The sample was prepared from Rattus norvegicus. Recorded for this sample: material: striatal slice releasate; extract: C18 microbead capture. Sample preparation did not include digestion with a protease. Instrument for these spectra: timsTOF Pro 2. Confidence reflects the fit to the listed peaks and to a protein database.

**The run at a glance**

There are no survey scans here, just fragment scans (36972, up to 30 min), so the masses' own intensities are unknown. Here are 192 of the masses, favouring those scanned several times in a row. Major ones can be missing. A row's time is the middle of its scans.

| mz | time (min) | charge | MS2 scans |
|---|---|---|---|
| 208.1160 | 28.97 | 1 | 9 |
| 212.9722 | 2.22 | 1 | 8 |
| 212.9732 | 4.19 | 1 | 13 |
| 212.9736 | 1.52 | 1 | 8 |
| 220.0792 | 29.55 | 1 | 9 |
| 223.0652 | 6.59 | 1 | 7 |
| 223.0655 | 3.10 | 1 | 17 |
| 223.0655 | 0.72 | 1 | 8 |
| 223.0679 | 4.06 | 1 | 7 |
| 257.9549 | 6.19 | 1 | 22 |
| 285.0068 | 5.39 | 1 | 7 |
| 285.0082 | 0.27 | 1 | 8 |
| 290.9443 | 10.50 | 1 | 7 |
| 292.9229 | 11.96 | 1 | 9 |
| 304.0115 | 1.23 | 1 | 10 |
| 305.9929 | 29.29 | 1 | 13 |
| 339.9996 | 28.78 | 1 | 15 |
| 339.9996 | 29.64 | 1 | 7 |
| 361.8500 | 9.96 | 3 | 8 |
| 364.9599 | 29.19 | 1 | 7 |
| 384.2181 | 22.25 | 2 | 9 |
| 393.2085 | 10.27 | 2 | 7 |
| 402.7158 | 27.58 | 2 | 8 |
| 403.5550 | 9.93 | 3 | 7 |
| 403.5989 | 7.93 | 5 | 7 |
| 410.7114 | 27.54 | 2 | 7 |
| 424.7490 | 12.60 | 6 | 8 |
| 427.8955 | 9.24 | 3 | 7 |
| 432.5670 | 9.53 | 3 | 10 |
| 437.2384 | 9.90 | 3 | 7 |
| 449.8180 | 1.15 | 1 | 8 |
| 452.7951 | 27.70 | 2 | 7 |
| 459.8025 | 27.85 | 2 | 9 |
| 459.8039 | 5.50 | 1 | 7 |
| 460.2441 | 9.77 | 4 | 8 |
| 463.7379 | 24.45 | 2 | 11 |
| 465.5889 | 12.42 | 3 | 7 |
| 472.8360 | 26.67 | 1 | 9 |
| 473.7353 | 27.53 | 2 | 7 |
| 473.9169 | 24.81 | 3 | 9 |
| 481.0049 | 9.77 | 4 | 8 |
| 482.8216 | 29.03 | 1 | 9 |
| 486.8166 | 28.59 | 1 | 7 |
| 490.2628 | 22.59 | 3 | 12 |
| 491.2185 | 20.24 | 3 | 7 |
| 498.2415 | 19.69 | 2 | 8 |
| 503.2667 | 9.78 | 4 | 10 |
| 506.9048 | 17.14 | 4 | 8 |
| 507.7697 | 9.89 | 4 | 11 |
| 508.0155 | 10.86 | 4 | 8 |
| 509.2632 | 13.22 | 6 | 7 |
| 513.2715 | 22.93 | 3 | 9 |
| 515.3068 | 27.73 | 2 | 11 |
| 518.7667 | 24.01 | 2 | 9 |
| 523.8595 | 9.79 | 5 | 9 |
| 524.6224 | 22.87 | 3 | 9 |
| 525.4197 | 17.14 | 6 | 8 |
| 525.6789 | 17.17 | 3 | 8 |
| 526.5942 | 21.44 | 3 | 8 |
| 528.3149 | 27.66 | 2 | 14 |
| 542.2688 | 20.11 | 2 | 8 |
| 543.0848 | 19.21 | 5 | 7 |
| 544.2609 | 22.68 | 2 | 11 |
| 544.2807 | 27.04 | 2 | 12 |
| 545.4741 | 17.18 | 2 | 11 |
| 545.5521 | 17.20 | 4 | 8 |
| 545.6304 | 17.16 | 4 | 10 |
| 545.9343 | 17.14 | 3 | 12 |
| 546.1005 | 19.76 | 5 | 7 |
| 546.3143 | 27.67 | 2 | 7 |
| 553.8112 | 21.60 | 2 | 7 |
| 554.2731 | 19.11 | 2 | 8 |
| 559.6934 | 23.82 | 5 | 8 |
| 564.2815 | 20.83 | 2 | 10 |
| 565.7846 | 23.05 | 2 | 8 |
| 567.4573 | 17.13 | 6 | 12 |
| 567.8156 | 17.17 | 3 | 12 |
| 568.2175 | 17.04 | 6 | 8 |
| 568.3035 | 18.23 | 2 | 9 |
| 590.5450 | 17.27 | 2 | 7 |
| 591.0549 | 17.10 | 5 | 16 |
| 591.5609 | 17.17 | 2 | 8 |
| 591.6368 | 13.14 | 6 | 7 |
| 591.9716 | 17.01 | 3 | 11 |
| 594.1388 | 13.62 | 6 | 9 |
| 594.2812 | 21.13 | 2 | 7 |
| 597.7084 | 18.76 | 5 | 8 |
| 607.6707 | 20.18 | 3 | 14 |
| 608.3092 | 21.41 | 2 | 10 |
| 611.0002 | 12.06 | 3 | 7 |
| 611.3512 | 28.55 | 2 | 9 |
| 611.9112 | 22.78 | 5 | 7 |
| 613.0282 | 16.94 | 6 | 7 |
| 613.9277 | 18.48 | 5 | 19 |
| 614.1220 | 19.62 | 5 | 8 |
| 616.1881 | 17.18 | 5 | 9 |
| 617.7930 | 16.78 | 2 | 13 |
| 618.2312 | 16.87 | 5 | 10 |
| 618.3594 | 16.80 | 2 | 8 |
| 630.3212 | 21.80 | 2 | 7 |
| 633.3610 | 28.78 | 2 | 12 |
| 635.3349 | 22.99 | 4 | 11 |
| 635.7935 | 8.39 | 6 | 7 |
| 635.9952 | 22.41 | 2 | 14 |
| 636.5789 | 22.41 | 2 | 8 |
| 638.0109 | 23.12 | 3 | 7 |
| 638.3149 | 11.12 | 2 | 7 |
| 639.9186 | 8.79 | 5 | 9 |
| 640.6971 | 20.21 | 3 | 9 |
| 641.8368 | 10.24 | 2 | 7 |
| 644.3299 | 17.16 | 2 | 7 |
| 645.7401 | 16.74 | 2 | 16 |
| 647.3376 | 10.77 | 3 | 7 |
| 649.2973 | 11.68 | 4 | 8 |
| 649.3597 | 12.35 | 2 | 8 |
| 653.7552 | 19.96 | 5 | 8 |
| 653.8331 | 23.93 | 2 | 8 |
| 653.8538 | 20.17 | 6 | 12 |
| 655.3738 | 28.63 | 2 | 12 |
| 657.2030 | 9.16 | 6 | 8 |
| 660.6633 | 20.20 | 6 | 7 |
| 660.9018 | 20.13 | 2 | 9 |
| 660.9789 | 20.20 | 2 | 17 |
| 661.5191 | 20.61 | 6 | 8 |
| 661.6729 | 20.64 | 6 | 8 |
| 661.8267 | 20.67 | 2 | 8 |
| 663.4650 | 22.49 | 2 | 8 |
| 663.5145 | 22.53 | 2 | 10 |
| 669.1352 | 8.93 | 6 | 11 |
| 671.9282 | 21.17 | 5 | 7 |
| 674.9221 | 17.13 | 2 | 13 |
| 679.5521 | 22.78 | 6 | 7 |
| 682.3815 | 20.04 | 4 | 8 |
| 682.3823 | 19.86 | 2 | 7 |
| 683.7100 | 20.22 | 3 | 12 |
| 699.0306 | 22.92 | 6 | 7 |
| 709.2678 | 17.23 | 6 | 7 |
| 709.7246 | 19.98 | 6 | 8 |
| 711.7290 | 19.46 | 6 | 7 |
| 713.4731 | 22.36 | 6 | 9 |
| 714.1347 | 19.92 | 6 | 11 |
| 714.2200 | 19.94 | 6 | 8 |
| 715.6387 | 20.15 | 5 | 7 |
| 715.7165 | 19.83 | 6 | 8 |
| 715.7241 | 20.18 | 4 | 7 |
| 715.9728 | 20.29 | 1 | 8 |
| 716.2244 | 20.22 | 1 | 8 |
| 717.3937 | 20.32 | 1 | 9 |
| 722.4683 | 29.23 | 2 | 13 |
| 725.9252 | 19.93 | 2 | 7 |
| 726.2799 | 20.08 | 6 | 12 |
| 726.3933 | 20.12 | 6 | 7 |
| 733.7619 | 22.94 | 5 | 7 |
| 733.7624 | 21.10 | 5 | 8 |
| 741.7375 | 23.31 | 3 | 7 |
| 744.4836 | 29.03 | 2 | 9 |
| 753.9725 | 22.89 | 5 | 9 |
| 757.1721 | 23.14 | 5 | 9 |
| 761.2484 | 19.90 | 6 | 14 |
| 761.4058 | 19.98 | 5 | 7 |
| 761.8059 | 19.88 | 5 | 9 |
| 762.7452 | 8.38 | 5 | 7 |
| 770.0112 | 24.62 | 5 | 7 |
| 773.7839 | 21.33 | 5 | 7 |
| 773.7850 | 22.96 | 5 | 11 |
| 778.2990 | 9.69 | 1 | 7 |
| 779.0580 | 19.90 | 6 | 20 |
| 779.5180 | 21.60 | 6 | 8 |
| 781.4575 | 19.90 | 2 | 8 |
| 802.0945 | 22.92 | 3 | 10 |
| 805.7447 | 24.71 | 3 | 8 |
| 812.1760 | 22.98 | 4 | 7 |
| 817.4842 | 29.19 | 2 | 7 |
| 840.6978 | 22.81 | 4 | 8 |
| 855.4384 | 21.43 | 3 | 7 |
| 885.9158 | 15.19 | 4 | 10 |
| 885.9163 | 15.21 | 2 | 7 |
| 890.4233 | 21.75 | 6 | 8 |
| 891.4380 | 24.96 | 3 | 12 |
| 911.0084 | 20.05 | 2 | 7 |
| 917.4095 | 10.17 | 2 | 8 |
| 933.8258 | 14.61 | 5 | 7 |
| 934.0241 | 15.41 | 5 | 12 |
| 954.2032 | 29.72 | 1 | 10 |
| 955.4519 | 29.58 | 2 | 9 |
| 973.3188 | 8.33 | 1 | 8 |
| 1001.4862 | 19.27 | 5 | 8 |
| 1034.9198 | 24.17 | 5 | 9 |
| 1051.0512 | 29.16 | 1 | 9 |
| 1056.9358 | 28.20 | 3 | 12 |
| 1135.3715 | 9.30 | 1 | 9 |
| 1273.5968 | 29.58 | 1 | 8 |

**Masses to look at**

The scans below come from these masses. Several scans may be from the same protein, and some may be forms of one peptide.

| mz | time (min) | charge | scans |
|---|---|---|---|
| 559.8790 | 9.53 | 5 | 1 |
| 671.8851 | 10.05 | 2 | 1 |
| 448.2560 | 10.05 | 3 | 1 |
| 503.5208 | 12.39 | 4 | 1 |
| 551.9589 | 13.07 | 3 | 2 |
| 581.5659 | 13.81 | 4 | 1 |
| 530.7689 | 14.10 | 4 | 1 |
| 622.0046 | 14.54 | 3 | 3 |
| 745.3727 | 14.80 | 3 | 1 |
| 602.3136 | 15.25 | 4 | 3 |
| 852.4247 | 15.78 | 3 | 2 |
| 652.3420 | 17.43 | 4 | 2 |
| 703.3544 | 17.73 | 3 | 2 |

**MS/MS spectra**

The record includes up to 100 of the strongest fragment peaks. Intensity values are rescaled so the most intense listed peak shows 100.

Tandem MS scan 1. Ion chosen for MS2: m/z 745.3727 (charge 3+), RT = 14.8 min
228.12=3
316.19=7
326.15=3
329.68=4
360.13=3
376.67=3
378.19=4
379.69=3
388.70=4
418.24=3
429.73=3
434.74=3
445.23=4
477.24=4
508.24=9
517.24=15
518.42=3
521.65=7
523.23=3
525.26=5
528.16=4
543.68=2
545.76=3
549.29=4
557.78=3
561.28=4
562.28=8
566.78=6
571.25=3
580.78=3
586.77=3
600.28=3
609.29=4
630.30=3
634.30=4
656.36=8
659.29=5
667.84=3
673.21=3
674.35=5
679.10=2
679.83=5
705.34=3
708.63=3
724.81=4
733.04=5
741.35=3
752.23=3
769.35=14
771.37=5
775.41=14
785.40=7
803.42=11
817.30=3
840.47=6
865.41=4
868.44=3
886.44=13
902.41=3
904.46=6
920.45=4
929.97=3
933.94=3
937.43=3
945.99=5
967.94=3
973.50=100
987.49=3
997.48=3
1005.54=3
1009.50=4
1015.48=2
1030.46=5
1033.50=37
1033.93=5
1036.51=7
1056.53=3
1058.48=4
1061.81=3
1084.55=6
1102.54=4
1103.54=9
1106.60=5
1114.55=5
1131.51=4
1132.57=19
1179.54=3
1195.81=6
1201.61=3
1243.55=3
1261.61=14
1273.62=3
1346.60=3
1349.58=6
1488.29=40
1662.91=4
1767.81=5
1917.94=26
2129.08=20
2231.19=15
First choice: TKTETIETEVEPTPHPQPLS
Match confidence: 99%
Alternative assignments: none close
Assigned peaks:
316.19: y3
379.69: y7-NH3(2+)
429.73: y8-H2O(2+)
445.23: int TETI
508.24: b9-H2O(2+)
517.24: b9(2+)
557.78: b10-H2O(2+)
561.28: b5
566.78: b10(2+)
656.36: b6-H2O
674.35: b6
679.83: b12(2+)
775.41: y7
785.40: b7-H2O
803.42: b7
886.44: b8-H2O
904.46: b8
973.50: y9
1015.48: b9-H2O
1033.50: b9
1056.53: b19-NH3(2+)
1084.55: y10-H2O
1102.54: y10
1114.55: b10-H2O
1132.57: b10
1201.61: y11
1261.61: b11
2129.08: b19

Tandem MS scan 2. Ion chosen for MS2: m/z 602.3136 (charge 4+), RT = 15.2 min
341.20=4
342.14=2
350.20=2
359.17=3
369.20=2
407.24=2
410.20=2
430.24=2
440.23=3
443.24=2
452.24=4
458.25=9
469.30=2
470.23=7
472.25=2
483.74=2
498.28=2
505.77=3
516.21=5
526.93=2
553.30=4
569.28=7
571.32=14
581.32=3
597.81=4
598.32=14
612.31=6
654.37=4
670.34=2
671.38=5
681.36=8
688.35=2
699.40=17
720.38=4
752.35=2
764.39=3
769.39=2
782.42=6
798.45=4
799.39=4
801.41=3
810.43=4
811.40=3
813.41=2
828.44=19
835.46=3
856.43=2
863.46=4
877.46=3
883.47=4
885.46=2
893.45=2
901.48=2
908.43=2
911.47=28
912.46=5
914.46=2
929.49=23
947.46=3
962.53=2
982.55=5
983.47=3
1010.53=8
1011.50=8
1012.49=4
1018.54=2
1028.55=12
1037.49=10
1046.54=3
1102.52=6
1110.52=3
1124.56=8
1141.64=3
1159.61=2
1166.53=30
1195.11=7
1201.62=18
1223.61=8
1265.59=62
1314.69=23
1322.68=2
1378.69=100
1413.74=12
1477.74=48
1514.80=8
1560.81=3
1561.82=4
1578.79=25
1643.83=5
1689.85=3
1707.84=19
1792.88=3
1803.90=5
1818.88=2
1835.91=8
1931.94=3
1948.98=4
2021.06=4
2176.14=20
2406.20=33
First choice: TEKVLQETVLVEERHVM[Oxidation]NVH
Match confidence: 99%
Alternative assignments: none close
Assigned peaks:
341.20: b6-H2O(2+)
350.20: b6(2+)
443.24: int ETVL
458.25: b4
505.77: b9-H2O(2+)
516.21: y4
526.93: y13(3+)
597.81: prec-H2O(4+)
688.35: y6-CH4SO
699.40: b6
752.35: y6
810.43: b7-H2O
811.40: b7-NH3
828.44: b7
908.43: y7
911.47: b8-H2O
912.46: b8-NH3
929.49: b8
1010.53: b9-H2O
1028.55: b9
1037.49: y8
1102.52: y9-CH4SO
1141.64: b10
1166.53: y9
1265.59: y10
1314.69: y11-CH4SO
1378.69: y11
1413.74: y12-CH4SO
1477.74: y12
1514.80: y13-CH4SO
1560.81: y13-H2O
1561.82: y13-H2O M+1
1578.79: y13
1643.83: y14-CH4SO
1689.85: y14-H2O
1707.84: y14
1818.88: y15-NH3
1835.91: y15
1931.94: y16-NH3
1948.98: y16
2021.06: b17-NH3
2176.14: y18
2406.20: prec

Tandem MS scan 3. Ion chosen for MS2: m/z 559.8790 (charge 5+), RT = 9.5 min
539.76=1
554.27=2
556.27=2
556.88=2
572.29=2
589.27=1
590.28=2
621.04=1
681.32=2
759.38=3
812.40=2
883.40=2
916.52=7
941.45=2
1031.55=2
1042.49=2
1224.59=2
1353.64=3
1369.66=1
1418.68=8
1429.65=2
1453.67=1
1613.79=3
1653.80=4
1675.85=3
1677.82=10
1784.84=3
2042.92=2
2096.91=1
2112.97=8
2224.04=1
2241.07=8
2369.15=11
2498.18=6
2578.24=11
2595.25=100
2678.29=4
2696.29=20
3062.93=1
First choice: VTPEKKAEEEHVEEEDRRKKAEE
Match confidence: 99%
Alternative assignments: none close
Assigned peaks:
556.27: prec-H2O(5+)
572.29: y9-NH3(2+)
681.32: y16(3+)
759.38: y12(2+)
916.52: y7
1031.55: y8
1224.59: b20(2+)
1418.68: y11
2112.97: y17
2224.04: y18-NH3
2241.07: y18
2369.15: y19
2498.18: y20
2578.24: y21-NH3
2595.25: y21
2678.29: y22-H2O
2696.29: y22

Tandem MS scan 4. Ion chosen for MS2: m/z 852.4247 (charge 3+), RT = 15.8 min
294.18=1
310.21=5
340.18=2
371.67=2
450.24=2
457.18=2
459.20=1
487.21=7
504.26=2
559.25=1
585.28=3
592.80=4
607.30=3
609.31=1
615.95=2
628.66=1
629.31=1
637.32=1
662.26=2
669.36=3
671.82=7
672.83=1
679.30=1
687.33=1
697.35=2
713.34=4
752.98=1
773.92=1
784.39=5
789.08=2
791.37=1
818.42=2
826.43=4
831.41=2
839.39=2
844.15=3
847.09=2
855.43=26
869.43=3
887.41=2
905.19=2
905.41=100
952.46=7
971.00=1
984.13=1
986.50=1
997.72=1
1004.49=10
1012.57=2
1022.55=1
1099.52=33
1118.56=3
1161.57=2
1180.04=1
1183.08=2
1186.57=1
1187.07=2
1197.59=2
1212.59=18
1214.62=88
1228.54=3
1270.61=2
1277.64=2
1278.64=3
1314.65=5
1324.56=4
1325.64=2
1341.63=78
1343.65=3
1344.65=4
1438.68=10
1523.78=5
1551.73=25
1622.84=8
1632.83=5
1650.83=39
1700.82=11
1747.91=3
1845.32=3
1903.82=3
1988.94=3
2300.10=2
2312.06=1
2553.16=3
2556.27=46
First choice: LAARQEDAPM[Oxidation]IEPLVPEETKQSS
Match confidence: 99%
Alternative assignments: none close
Assigned peaks:
310.21: int PLV
340.18: int IEP
457.18: int PEET
487.21: int PM[Oxidation]IE
585.28: int PEETK
669.36: b6
697.35: int PM[Oxidation]IEPL
713.34: int PEETKQ
784.39: b7
855.43: b8
887.41: y8-H2O
905.41: y8
952.46: b9
1004.49: y9
1099.52: b10
1197.59: y11-NH3
1212.59: b11
1214.62: y11
1277.64: b12-CH4SO
1278.64: b12-CH4SO M+1
1325.64: y12-H2O
1341.63: b12
1343.65: y12
1344.65: y12 M+1
1438.68: b13
1523.78: a14
1551.73: b14
1622.84: a15
1632.83: b15-H2O
1650.83: b15
1700.82: y15
1747.91: b16
1988.94: b18-NH3
2300.10: y20

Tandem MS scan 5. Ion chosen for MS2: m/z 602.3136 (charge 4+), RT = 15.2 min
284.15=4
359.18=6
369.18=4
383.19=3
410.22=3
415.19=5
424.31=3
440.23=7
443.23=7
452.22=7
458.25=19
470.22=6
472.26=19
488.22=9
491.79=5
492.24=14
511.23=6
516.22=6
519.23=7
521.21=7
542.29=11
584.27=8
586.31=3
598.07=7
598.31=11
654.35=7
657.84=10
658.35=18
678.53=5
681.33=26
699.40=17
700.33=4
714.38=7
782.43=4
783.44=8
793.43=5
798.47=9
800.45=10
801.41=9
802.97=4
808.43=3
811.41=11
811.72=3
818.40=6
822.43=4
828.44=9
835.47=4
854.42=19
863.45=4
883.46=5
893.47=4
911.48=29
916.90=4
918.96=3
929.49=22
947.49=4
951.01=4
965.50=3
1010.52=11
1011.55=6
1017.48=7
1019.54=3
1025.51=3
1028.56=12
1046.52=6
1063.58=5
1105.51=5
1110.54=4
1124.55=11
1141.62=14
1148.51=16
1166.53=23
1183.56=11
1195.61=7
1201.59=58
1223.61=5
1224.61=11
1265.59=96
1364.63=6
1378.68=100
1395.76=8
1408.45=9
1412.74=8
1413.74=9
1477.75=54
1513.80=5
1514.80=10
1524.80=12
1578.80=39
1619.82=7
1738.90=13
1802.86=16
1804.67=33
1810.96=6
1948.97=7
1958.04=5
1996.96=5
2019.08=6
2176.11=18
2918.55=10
The same precursor as scan 2 and at about the same time. Recurring here: that scan's y4, y9, y10, y11, y12, y13, y16 and y18.
First choice: TEKVLQETVLVEERHVM[Oxidation]NVH
Match confidence: 99%
Alternative assignments: none close
Assigned peaks:
359.18: b3
369.18: y3
415.19: int EER
452.22: y4-CH4SO
458.25: b4
516.22: y4
586.31: prec-CH4SO(4+)
598.07: prec-NH3(4+)
598.31: prec-NH3(4+) M+1
681.33: y11-NH3(2+)
699.40: b6
800.45: a7
811.41: b7-NH3
822.43: y14-CH4SO(2+)
828.44: b7
854.42: y14(2+)
911.48: b8-H2O
929.49: b8
1010.52: b9-H2O
1011.55: b9-NH3
1019.54: b17(2+)
1028.56: b9
1141.62: b10
1148.51: y9-H2O
1166.53: y9
1201.59: y10-CH4SO
1265.59: y10
1378.68: y11
1413.74: y12-CH4SO
1477.75: y12
1514.80: y13-CH4SO
1578.80: y13
1948.97: y16
2176.11: y18

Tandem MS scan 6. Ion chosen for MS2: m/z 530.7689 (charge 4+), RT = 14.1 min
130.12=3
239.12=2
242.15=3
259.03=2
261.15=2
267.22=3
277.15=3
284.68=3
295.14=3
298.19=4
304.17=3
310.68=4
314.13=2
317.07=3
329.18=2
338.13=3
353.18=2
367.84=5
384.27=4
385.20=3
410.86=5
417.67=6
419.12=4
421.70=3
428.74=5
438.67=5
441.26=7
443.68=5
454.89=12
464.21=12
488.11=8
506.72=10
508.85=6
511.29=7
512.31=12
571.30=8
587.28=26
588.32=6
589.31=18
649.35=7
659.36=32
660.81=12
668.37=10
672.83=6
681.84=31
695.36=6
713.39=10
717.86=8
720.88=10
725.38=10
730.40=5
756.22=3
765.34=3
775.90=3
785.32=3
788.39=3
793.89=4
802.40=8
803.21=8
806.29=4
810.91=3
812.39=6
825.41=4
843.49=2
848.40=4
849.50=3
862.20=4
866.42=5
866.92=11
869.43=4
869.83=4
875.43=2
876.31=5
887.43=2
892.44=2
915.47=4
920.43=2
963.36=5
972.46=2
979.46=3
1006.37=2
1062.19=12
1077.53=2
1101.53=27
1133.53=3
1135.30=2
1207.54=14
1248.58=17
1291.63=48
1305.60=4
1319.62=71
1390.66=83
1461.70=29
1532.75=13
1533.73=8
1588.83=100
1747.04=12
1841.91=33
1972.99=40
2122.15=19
First choice: REVSDKDRDFAAAAAKQLE
Match confidence: 99%
Alternative assignments: none close
Assigned peaks:
242.15: int QL
261.15: y2
367.84: b9(3+)
464.21: b12(3+)
571.30: y5-NH3
587.28: b5
588.32: y5
659.36: y6
713.39: y7-NH3
730.40: y7
793.89: b15-NH3(2+)
802.40: b15(2+)
812.39: b7-H2O
866.42: b16(2+)
1101.53: b9
1248.58: b10
1291.63: a11
1319.62: b11
1390.66: b12
1461.70: b13
1532.75: b14
1533.73: y14
1841.91: b17-H2O
1972.99: b18

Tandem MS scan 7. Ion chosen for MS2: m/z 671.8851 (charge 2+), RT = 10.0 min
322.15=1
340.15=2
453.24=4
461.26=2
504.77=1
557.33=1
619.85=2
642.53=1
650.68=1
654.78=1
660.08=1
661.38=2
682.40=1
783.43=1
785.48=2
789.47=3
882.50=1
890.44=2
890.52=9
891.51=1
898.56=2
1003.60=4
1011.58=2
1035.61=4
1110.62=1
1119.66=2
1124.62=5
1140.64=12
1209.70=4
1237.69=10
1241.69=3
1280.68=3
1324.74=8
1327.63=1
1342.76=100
First choice: TTHITKTVKGGIS
Match confidence: 99%
Alternative assignments: none close
Assigned peaks:
322.15: b3-H2O
340.15: b3
453.24: b4
461.26: y5
661.38: y7
682.40: b6
783.43: b7
789.47: y8
882.50: b8
890.52: y9
891.51: y9 M+1
1003.60: y10
1124.62: b11
1140.64: y11
1209.70: a12
1237.69: b12
1241.69: y12
1342.76: prec

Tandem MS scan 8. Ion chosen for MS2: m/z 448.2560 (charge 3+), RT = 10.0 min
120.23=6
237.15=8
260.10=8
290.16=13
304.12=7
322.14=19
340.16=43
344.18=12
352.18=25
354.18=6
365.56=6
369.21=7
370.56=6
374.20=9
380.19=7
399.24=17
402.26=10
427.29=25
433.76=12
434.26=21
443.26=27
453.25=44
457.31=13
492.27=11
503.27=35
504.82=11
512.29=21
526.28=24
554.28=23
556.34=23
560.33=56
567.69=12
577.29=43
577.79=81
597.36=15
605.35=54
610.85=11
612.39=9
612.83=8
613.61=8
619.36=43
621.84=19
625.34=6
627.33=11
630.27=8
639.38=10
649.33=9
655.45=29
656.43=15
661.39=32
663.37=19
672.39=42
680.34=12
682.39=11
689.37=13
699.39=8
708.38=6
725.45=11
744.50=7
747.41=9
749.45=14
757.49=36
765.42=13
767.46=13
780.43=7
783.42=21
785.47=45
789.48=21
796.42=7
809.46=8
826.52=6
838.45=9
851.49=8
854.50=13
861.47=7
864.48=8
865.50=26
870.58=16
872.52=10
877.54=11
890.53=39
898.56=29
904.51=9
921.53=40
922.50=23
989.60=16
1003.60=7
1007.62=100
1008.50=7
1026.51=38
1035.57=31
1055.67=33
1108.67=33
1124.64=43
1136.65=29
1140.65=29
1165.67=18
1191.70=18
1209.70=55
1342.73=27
Same neutral mass as scan 7, at another charge and at about the same time. Recurring here: scan 7's b6, b7, b11, y7, y8, y9, y10 and y11.
First choice: TTHITKTVKGGIS
Match confidence: 99%
Alternative assignments: none close
Assigned peaks:
322.14: b3-H2O
340.16: b3
443.26: y5-H2O
453.25: b4
457.31: int KTVK
554.28: b5
560.33: y6
610.85: b12-NH3(2+)
612.83: y12-NH3(2+)
619.36: b12(2+)
661.39: y7
682.39: b6
765.42: b7-H2O
783.42: b7
789.48: y8
864.48: b8-H2O
865.50: b8-NH3
872.52: y9-H2O
890.53: y9
1003.60: y10
1124.64: b11
1140.65: y11

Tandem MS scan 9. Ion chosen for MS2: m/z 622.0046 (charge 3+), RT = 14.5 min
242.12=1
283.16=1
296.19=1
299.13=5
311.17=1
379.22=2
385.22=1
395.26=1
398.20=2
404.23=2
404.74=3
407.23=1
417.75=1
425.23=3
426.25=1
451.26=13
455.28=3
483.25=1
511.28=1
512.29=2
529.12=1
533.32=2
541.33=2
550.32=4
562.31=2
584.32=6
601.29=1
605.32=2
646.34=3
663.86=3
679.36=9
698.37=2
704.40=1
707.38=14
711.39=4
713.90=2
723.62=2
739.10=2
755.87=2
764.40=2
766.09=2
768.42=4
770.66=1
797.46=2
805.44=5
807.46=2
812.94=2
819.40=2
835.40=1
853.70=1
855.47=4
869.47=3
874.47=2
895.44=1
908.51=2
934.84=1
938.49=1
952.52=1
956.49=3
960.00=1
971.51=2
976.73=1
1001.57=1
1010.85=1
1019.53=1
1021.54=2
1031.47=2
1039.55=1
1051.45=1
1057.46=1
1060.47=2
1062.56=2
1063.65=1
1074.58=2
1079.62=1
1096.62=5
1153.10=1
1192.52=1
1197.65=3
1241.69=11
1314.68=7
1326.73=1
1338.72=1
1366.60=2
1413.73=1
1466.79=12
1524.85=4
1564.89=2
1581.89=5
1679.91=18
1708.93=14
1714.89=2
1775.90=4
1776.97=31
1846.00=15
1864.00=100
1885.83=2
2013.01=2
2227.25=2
First choice: SPGGVKLETSTKEVPVVH
Match confidence: 99%
Alternative assignments: none close
Assigned peaks:
296.19: int VPV
299.13: b4
311.17: int PGGV
395.26: int VPVV
398.20: b5
404.23: y7(2+)
425.23: int EVPV
451.26: y4
550.32: y5
584.32: b12-H2O(2+)
679.36: y6
698.37: b14-H2O(2+)
707.38: b14(2+)
768.42: b8
805.44: b16(2+)
807.46: y7
869.47: b9
908.51: y8
938.49: b10-H2O
956.49: b10
1039.55: b11-H2O
1314.68: b13
1338.72: y12
1413.73: b14
1466.79: y13
1679.91: y16
1708.93: b17
1776.97: y17
1864.00: prec

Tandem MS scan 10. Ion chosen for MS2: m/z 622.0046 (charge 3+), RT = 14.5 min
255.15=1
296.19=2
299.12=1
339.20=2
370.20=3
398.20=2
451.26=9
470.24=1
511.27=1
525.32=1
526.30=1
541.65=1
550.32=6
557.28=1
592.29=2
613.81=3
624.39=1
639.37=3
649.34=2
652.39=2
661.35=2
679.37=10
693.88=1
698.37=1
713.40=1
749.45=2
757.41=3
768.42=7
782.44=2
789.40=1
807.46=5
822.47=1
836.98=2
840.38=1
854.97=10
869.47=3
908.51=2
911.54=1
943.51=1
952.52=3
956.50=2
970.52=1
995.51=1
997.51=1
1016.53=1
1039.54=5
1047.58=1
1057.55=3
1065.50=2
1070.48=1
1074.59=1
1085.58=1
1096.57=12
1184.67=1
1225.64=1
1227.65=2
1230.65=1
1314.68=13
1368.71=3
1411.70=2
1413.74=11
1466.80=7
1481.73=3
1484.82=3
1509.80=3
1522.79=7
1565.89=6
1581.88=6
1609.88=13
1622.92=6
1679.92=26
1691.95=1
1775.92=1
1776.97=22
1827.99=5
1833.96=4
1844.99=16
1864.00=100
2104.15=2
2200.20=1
Same precursor as scan 9 and at about the same time. The peaks in common include that scan's y4, y5, y6, y7, y8, y13, y16 and y17.
First choice: SPGGVKLETSTKEVPVVH
Match confidence: 99%
Alternative assignments: none close
Assigned peaks:
255.15: y2
296.19: int VPV
398.20: b5
451.26: y4
470.24: b10-NH3(2+)
526.30: b6
550.32: y5
639.37: b7
649.34: b13-NH3(2+)
661.35: y6-H2O
679.37: y6
698.37: b14-H2O(2+)
768.42: b8
807.46: y7
854.97: b17(2+)
869.47: b9
908.51: y8
956.50: b10
995.51: y9
1039.54: b11-H2O
1057.55: b11
1096.57: y10
1225.64: y11
1314.68: b13
1413.74: b14
1466.80: y13
1565.89: y14
1581.88: a16
1609.88: b16
1622.92: y15
1679.92: y16
1691.95: b17-NH3
1776.97: y17
1864.00: prec

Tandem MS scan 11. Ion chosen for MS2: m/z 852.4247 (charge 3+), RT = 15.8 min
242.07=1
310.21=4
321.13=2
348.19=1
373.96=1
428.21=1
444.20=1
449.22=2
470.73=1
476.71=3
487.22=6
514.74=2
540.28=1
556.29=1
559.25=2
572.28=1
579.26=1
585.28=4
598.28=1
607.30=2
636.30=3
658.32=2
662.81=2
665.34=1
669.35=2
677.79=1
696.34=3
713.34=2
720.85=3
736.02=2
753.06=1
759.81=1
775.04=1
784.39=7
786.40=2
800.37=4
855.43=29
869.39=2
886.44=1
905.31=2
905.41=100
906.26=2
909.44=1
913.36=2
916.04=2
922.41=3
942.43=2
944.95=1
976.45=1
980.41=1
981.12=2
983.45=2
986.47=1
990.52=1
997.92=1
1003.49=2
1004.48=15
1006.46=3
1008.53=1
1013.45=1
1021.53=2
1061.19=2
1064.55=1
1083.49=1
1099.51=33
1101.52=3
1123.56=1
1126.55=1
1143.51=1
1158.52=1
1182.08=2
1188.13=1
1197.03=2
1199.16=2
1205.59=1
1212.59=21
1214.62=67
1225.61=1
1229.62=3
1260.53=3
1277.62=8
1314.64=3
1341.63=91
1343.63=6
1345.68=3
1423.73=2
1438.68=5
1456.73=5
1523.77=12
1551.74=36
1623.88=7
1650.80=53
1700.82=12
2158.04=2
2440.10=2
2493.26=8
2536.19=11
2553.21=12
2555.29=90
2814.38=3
Same precursor as scan 4 and at about the same time. Recurring here: that scan's b13, b14, b15, y8, y9, y11, y12 and y15.
First choice: LAARQEDAPM[Oxidation]IEPLVPEETKQSS
Match confidence: 99%
Alternative assignments: none close
Assigned peaks:
310.21: int PLV
321.13: y3
428.21: b8(2+)
444.20: y8-H2O(2+)
449.22: y4
487.22: int PM[Oxidation]IE
585.28: int PEETK
598.28: b11-NH3(2+)
662.81: b12-NH3(2+)
665.34: int PLVPEE
669.35: b6
713.34: int PEETKQ
784.39: b7
855.43: b8
886.44: y16(2+)
905.41: y8
986.47: y9-H2O
1003.49: b18(2+)
1004.48: y9
1099.51: b10
1182.08: b21(2+)
1212.59: b11
1214.62: y11
1225.61: b22(2+)
1277.62: b12-CH4SO
1341.63: b12
1343.63: y12
1438.68: b13
1456.73: y13
1523.77: a14
1551.74: b14
1650.80: b15
1700.82: y15

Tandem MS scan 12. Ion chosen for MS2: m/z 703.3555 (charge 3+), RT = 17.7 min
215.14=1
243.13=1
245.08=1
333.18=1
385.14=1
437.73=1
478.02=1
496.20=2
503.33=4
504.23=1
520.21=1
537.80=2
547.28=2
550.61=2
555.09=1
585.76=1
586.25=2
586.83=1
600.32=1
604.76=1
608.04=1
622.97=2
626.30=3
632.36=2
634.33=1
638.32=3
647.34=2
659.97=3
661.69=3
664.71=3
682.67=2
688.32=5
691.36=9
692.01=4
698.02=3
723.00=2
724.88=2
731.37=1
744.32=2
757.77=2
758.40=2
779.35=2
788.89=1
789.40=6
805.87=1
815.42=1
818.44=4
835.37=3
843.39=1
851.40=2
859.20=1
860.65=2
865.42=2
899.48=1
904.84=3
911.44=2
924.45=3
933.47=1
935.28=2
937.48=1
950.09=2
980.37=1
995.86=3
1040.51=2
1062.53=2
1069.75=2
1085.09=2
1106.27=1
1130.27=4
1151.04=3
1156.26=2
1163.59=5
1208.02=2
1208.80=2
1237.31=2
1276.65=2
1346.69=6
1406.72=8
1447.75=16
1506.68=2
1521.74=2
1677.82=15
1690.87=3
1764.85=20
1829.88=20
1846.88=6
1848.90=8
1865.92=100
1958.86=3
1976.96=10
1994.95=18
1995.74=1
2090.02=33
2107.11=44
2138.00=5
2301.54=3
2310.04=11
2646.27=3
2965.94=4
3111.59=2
First choice: LETSTETALTNEWEKRLS
Match confidence: 99%
Alternative assignments: none close
Assigned peaks:
215.14: a2
243.13: b2
503.33: y4
600.32: int WEKR
632.36: y5
638.32: y10(2+)
744.32: b7-H2O
788.89: y13(2+)
818.44: y6
924.45: y16-H2O(2+)
933.47: y16(2+)
1346.69: y11
1447.75: y12
1677.82: y14
1764.85: y15
1848.90: y16-NH3
1865.92: y16
1976.96: y17-H2O
1994.95: y17

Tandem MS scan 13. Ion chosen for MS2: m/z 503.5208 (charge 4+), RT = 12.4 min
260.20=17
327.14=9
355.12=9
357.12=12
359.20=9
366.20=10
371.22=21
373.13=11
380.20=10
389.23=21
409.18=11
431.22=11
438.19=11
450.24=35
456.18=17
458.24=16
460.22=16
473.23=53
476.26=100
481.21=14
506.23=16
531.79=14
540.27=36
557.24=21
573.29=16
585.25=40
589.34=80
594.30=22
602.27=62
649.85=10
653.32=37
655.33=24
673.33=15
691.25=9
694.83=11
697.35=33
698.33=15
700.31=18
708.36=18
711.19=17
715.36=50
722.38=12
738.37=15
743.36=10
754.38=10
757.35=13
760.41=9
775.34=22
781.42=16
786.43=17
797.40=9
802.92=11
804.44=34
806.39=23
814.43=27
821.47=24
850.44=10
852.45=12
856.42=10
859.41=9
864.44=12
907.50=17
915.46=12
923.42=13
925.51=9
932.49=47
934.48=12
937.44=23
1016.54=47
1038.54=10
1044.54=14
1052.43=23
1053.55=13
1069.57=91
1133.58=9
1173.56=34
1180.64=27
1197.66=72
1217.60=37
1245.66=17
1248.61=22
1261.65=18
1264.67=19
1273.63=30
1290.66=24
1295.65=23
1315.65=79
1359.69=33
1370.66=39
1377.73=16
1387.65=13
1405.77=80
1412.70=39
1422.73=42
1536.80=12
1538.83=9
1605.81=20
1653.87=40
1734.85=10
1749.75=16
First choice: KTQDELVKHQTNISELK
Match confidence: 99%
Alternative assignments: none close
Assigned peaks:
260.20: y2
355.12: int QDE-H2O
371.22: y3-H2O
373.13: int QDE
389.23: y3
458.24: y4-H2O
473.23: b4
476.26: y4
481.21: int HQTN
531.79: b9-NH3(2+)
540.27: b9(2+)
585.25: b5-NH3
589.34: y5
602.27: b5
697.35: b6-H2O
698.33: b6-NH3
715.36: b6
786.43: y7-H2O
797.40: b7-NH3
802.92: b14-H2O(2+)
804.44: y7
814.43: b7
915.46: y8-NH3
925.51: b8-NH3
932.49: y8
1069.57: y9
1180.64: y10-NH3
1197.66: y10
1290.66: b11-H2O
1422.73: b12
1538.83: y13
1605.81: b14-NH3
1653.87: y14
1734.85: b15-NH3

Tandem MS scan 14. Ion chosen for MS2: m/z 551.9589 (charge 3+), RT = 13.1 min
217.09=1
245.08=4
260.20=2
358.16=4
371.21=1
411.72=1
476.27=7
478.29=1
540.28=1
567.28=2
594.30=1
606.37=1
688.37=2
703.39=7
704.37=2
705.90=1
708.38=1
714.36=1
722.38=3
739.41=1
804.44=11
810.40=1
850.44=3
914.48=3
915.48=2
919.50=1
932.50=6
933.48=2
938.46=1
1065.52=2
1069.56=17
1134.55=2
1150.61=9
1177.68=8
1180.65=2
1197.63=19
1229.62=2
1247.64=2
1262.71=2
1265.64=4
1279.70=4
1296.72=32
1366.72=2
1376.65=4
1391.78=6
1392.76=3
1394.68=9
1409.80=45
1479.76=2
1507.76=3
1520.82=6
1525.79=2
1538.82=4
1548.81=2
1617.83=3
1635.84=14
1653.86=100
Relative to scan 13, the neutral mass is about 357.20 Da lighter. The peaks in common include scan 13's y2, y4, y7, y8, y9, y10 and y13. Shifted by that mass: that scan's b5 to 245.08 (b2 here), b6 to 358.16 (b3 here), b12 to 1065.52 (b9 here).
First choice: DELVKHQTNISELK
Match confidence: 99%
Alternative assignments: none close
Assigned peaks:
217.09: a2
245.08: b2
260.20: y2
358.16: b3
476.27: y4
703.39: y6
704.37: b6-H2O
722.38: b6
804.44: y7
850.44: b7
914.48: y8-H2O
915.48: y8-NH3
932.50: y8
933.48: b8-H2O
1065.52: b9
1069.56: y9
1197.63: y10
1247.64: b11-H2O
1265.64: b11
1279.70: y11-NH3
1296.72: y11
1376.65: b12-H2O
1391.78: y12-H2O
1392.76: y12-NH3
1394.68: b12
1409.80: y12
1479.76: a13
1507.76: b13
1520.82: y13-H2O
1538.82: y13
1653.86: prec

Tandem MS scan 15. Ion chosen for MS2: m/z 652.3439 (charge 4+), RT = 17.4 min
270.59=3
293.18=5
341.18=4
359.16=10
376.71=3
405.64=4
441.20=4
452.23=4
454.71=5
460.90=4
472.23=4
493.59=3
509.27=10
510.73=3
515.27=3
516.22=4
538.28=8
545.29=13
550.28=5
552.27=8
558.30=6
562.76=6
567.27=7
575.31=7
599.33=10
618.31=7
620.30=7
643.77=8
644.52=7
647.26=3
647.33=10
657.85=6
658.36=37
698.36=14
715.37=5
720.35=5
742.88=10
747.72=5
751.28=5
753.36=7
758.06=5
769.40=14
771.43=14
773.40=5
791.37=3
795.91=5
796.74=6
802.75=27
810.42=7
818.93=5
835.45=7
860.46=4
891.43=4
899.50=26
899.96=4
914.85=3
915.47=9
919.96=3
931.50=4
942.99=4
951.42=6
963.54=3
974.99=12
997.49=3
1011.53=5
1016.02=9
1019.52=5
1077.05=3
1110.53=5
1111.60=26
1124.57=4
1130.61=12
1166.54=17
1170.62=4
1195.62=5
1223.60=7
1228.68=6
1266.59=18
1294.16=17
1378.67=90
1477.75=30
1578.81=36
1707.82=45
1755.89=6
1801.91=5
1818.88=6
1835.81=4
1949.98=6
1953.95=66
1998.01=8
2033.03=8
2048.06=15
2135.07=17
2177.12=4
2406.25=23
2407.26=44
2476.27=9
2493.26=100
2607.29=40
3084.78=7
Relative to scan 2, the neutral mass is about 200.12 Da heavier. Shared peaks include scan 2's y4, y9, y11, y12, y13 and y14. Shifted by that mass: scan 2's b4 to 658.36 (b6 here), b6 to 899.50 (b8 here), b9 to 1228.68 (b11 here).
First choice: LSTEKVLQETVLVEERHVM[Oxidation]NVH
Match confidence: 99%
Alternative assignments: none close
Assigned peaks:
454.71: y7(2+)
472.23: int LQET
510.73: y8-NH3(2+)
516.22: y4
658.36: b6
771.43: b7
802.75: y20(3+)
891.43: y7-NH3
899.50: b8
942.99: y16-CH4SO(2+)
974.99: y16(2+)
1011.53: b9-NH3
1016.02: y17-NH3(2+)
1019.52: y8-H2O
1111.60: b10-H2O
1166.54: y9
1228.68: b11
1378.67: y11
1477.75: y12
1578.81: y13
1707.82: y14
1818.88: y15-NH3
2048.06: y17
2406.25: y20
2407.26: y20 M+1
2476.27: y21-NH3
2493.26: y21

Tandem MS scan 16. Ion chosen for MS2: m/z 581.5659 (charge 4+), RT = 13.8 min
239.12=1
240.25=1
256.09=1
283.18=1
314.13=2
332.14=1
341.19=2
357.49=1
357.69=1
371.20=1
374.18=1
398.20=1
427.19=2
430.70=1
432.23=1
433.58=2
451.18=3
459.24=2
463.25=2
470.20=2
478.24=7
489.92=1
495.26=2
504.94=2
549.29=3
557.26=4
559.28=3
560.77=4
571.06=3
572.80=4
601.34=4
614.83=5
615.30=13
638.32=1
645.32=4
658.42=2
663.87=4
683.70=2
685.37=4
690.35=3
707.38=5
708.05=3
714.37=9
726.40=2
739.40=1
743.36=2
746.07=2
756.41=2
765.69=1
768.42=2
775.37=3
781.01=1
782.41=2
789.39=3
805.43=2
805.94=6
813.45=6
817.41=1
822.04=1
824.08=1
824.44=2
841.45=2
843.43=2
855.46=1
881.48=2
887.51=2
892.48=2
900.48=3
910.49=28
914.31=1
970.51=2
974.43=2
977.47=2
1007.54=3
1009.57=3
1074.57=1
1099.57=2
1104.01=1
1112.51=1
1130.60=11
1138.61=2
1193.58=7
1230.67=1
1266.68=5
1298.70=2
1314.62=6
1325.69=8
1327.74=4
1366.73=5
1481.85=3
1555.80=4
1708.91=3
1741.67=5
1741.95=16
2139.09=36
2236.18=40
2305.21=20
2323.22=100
Relative to scan 9, this peptide measures about 459.24 Da heavier. The peaks in common include scan 9's b5, b8, b14(2+), b16(2+) and b17. Moved by the same mass: scan 9's y4 to 910.49 (y8 here), y5 to 1009.57 (y9 here), y6 to 1138.61 (y10 here), y7 to 1266.68 (y11 here), y17 to 2236.18 (y21 here).
First choice: SPGGVKLETSTKEVPVVHTETK
Match confidence: 99%
Alternative assignments: none close
Assigned peaks:
357.69: y6(2+)
398.20: b5
478.24: y4
615.30: y5
707.38: b14(2+)
714.37: y6
726.40: b21(3+)
746.07: y21(3+)
768.42: b8
805.43: b16(2+)
813.45: y7
892.48: y8-H2O
910.49: y8
1009.57: y9
1138.61: y10
1266.68: y11
1555.80: y14
1708.91: b17
2139.09: y20
2236.18: y21
2323.22: prec

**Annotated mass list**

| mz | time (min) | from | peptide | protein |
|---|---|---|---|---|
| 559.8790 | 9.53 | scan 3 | VTPEKKAEEEHVEEEDRRKKAEE | Epb41l3 |
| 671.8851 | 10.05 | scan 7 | TTHITKTVKGGIS | Epb41l3 |
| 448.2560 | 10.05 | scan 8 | TTHITKTVKGGIS | Epb41l3 |
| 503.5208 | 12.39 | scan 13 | KTQDELVKHQTNISELK | Epb41l3 |
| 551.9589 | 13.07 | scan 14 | DELVKHQTNISELK | Epb41l3 |
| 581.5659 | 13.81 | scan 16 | SPGGVKLETSTKEVPVVHTETK | Epb41l3 |
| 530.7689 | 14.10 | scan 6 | REVSDKDRDFAAAAAKQLE | Epb41l3 |
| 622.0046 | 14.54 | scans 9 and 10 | SPGGVKLETSTKEVPVVH | Epb41l3 |
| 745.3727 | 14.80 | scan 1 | TKTETIETEVEPTPHPQPLS | Epb41l3 |
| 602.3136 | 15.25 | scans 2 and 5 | TEKVLQETVLVEERHVM[Oxidation]NVH | Epb41l3 |
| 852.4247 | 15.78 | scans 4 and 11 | LAARQEDAPM[Oxidation]IEPLVPEETKQSS | Epb41l3 |
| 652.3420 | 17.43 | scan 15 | LSTEKVLQETVLVEERHVM[Oxidation]NVH | Epb41l3 |
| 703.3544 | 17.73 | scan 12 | LETSTETALTNEWEKRLS | Epb41l3 |

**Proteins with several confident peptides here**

- Scans 1, 2, 3, 4, 5, 6, 7, 8, 9, 10, 11, 12, 13, 14, 15 and 16: 12 peptides of Erythrocyte membrane protein band 4.1-like 3 (Epb41l3, A6KF70). These scans cover residues 63-81, 489-511, 739-755, 759-776, 782-804, 844-883, 980-1001 and 1037-1049 of its 1105 residues.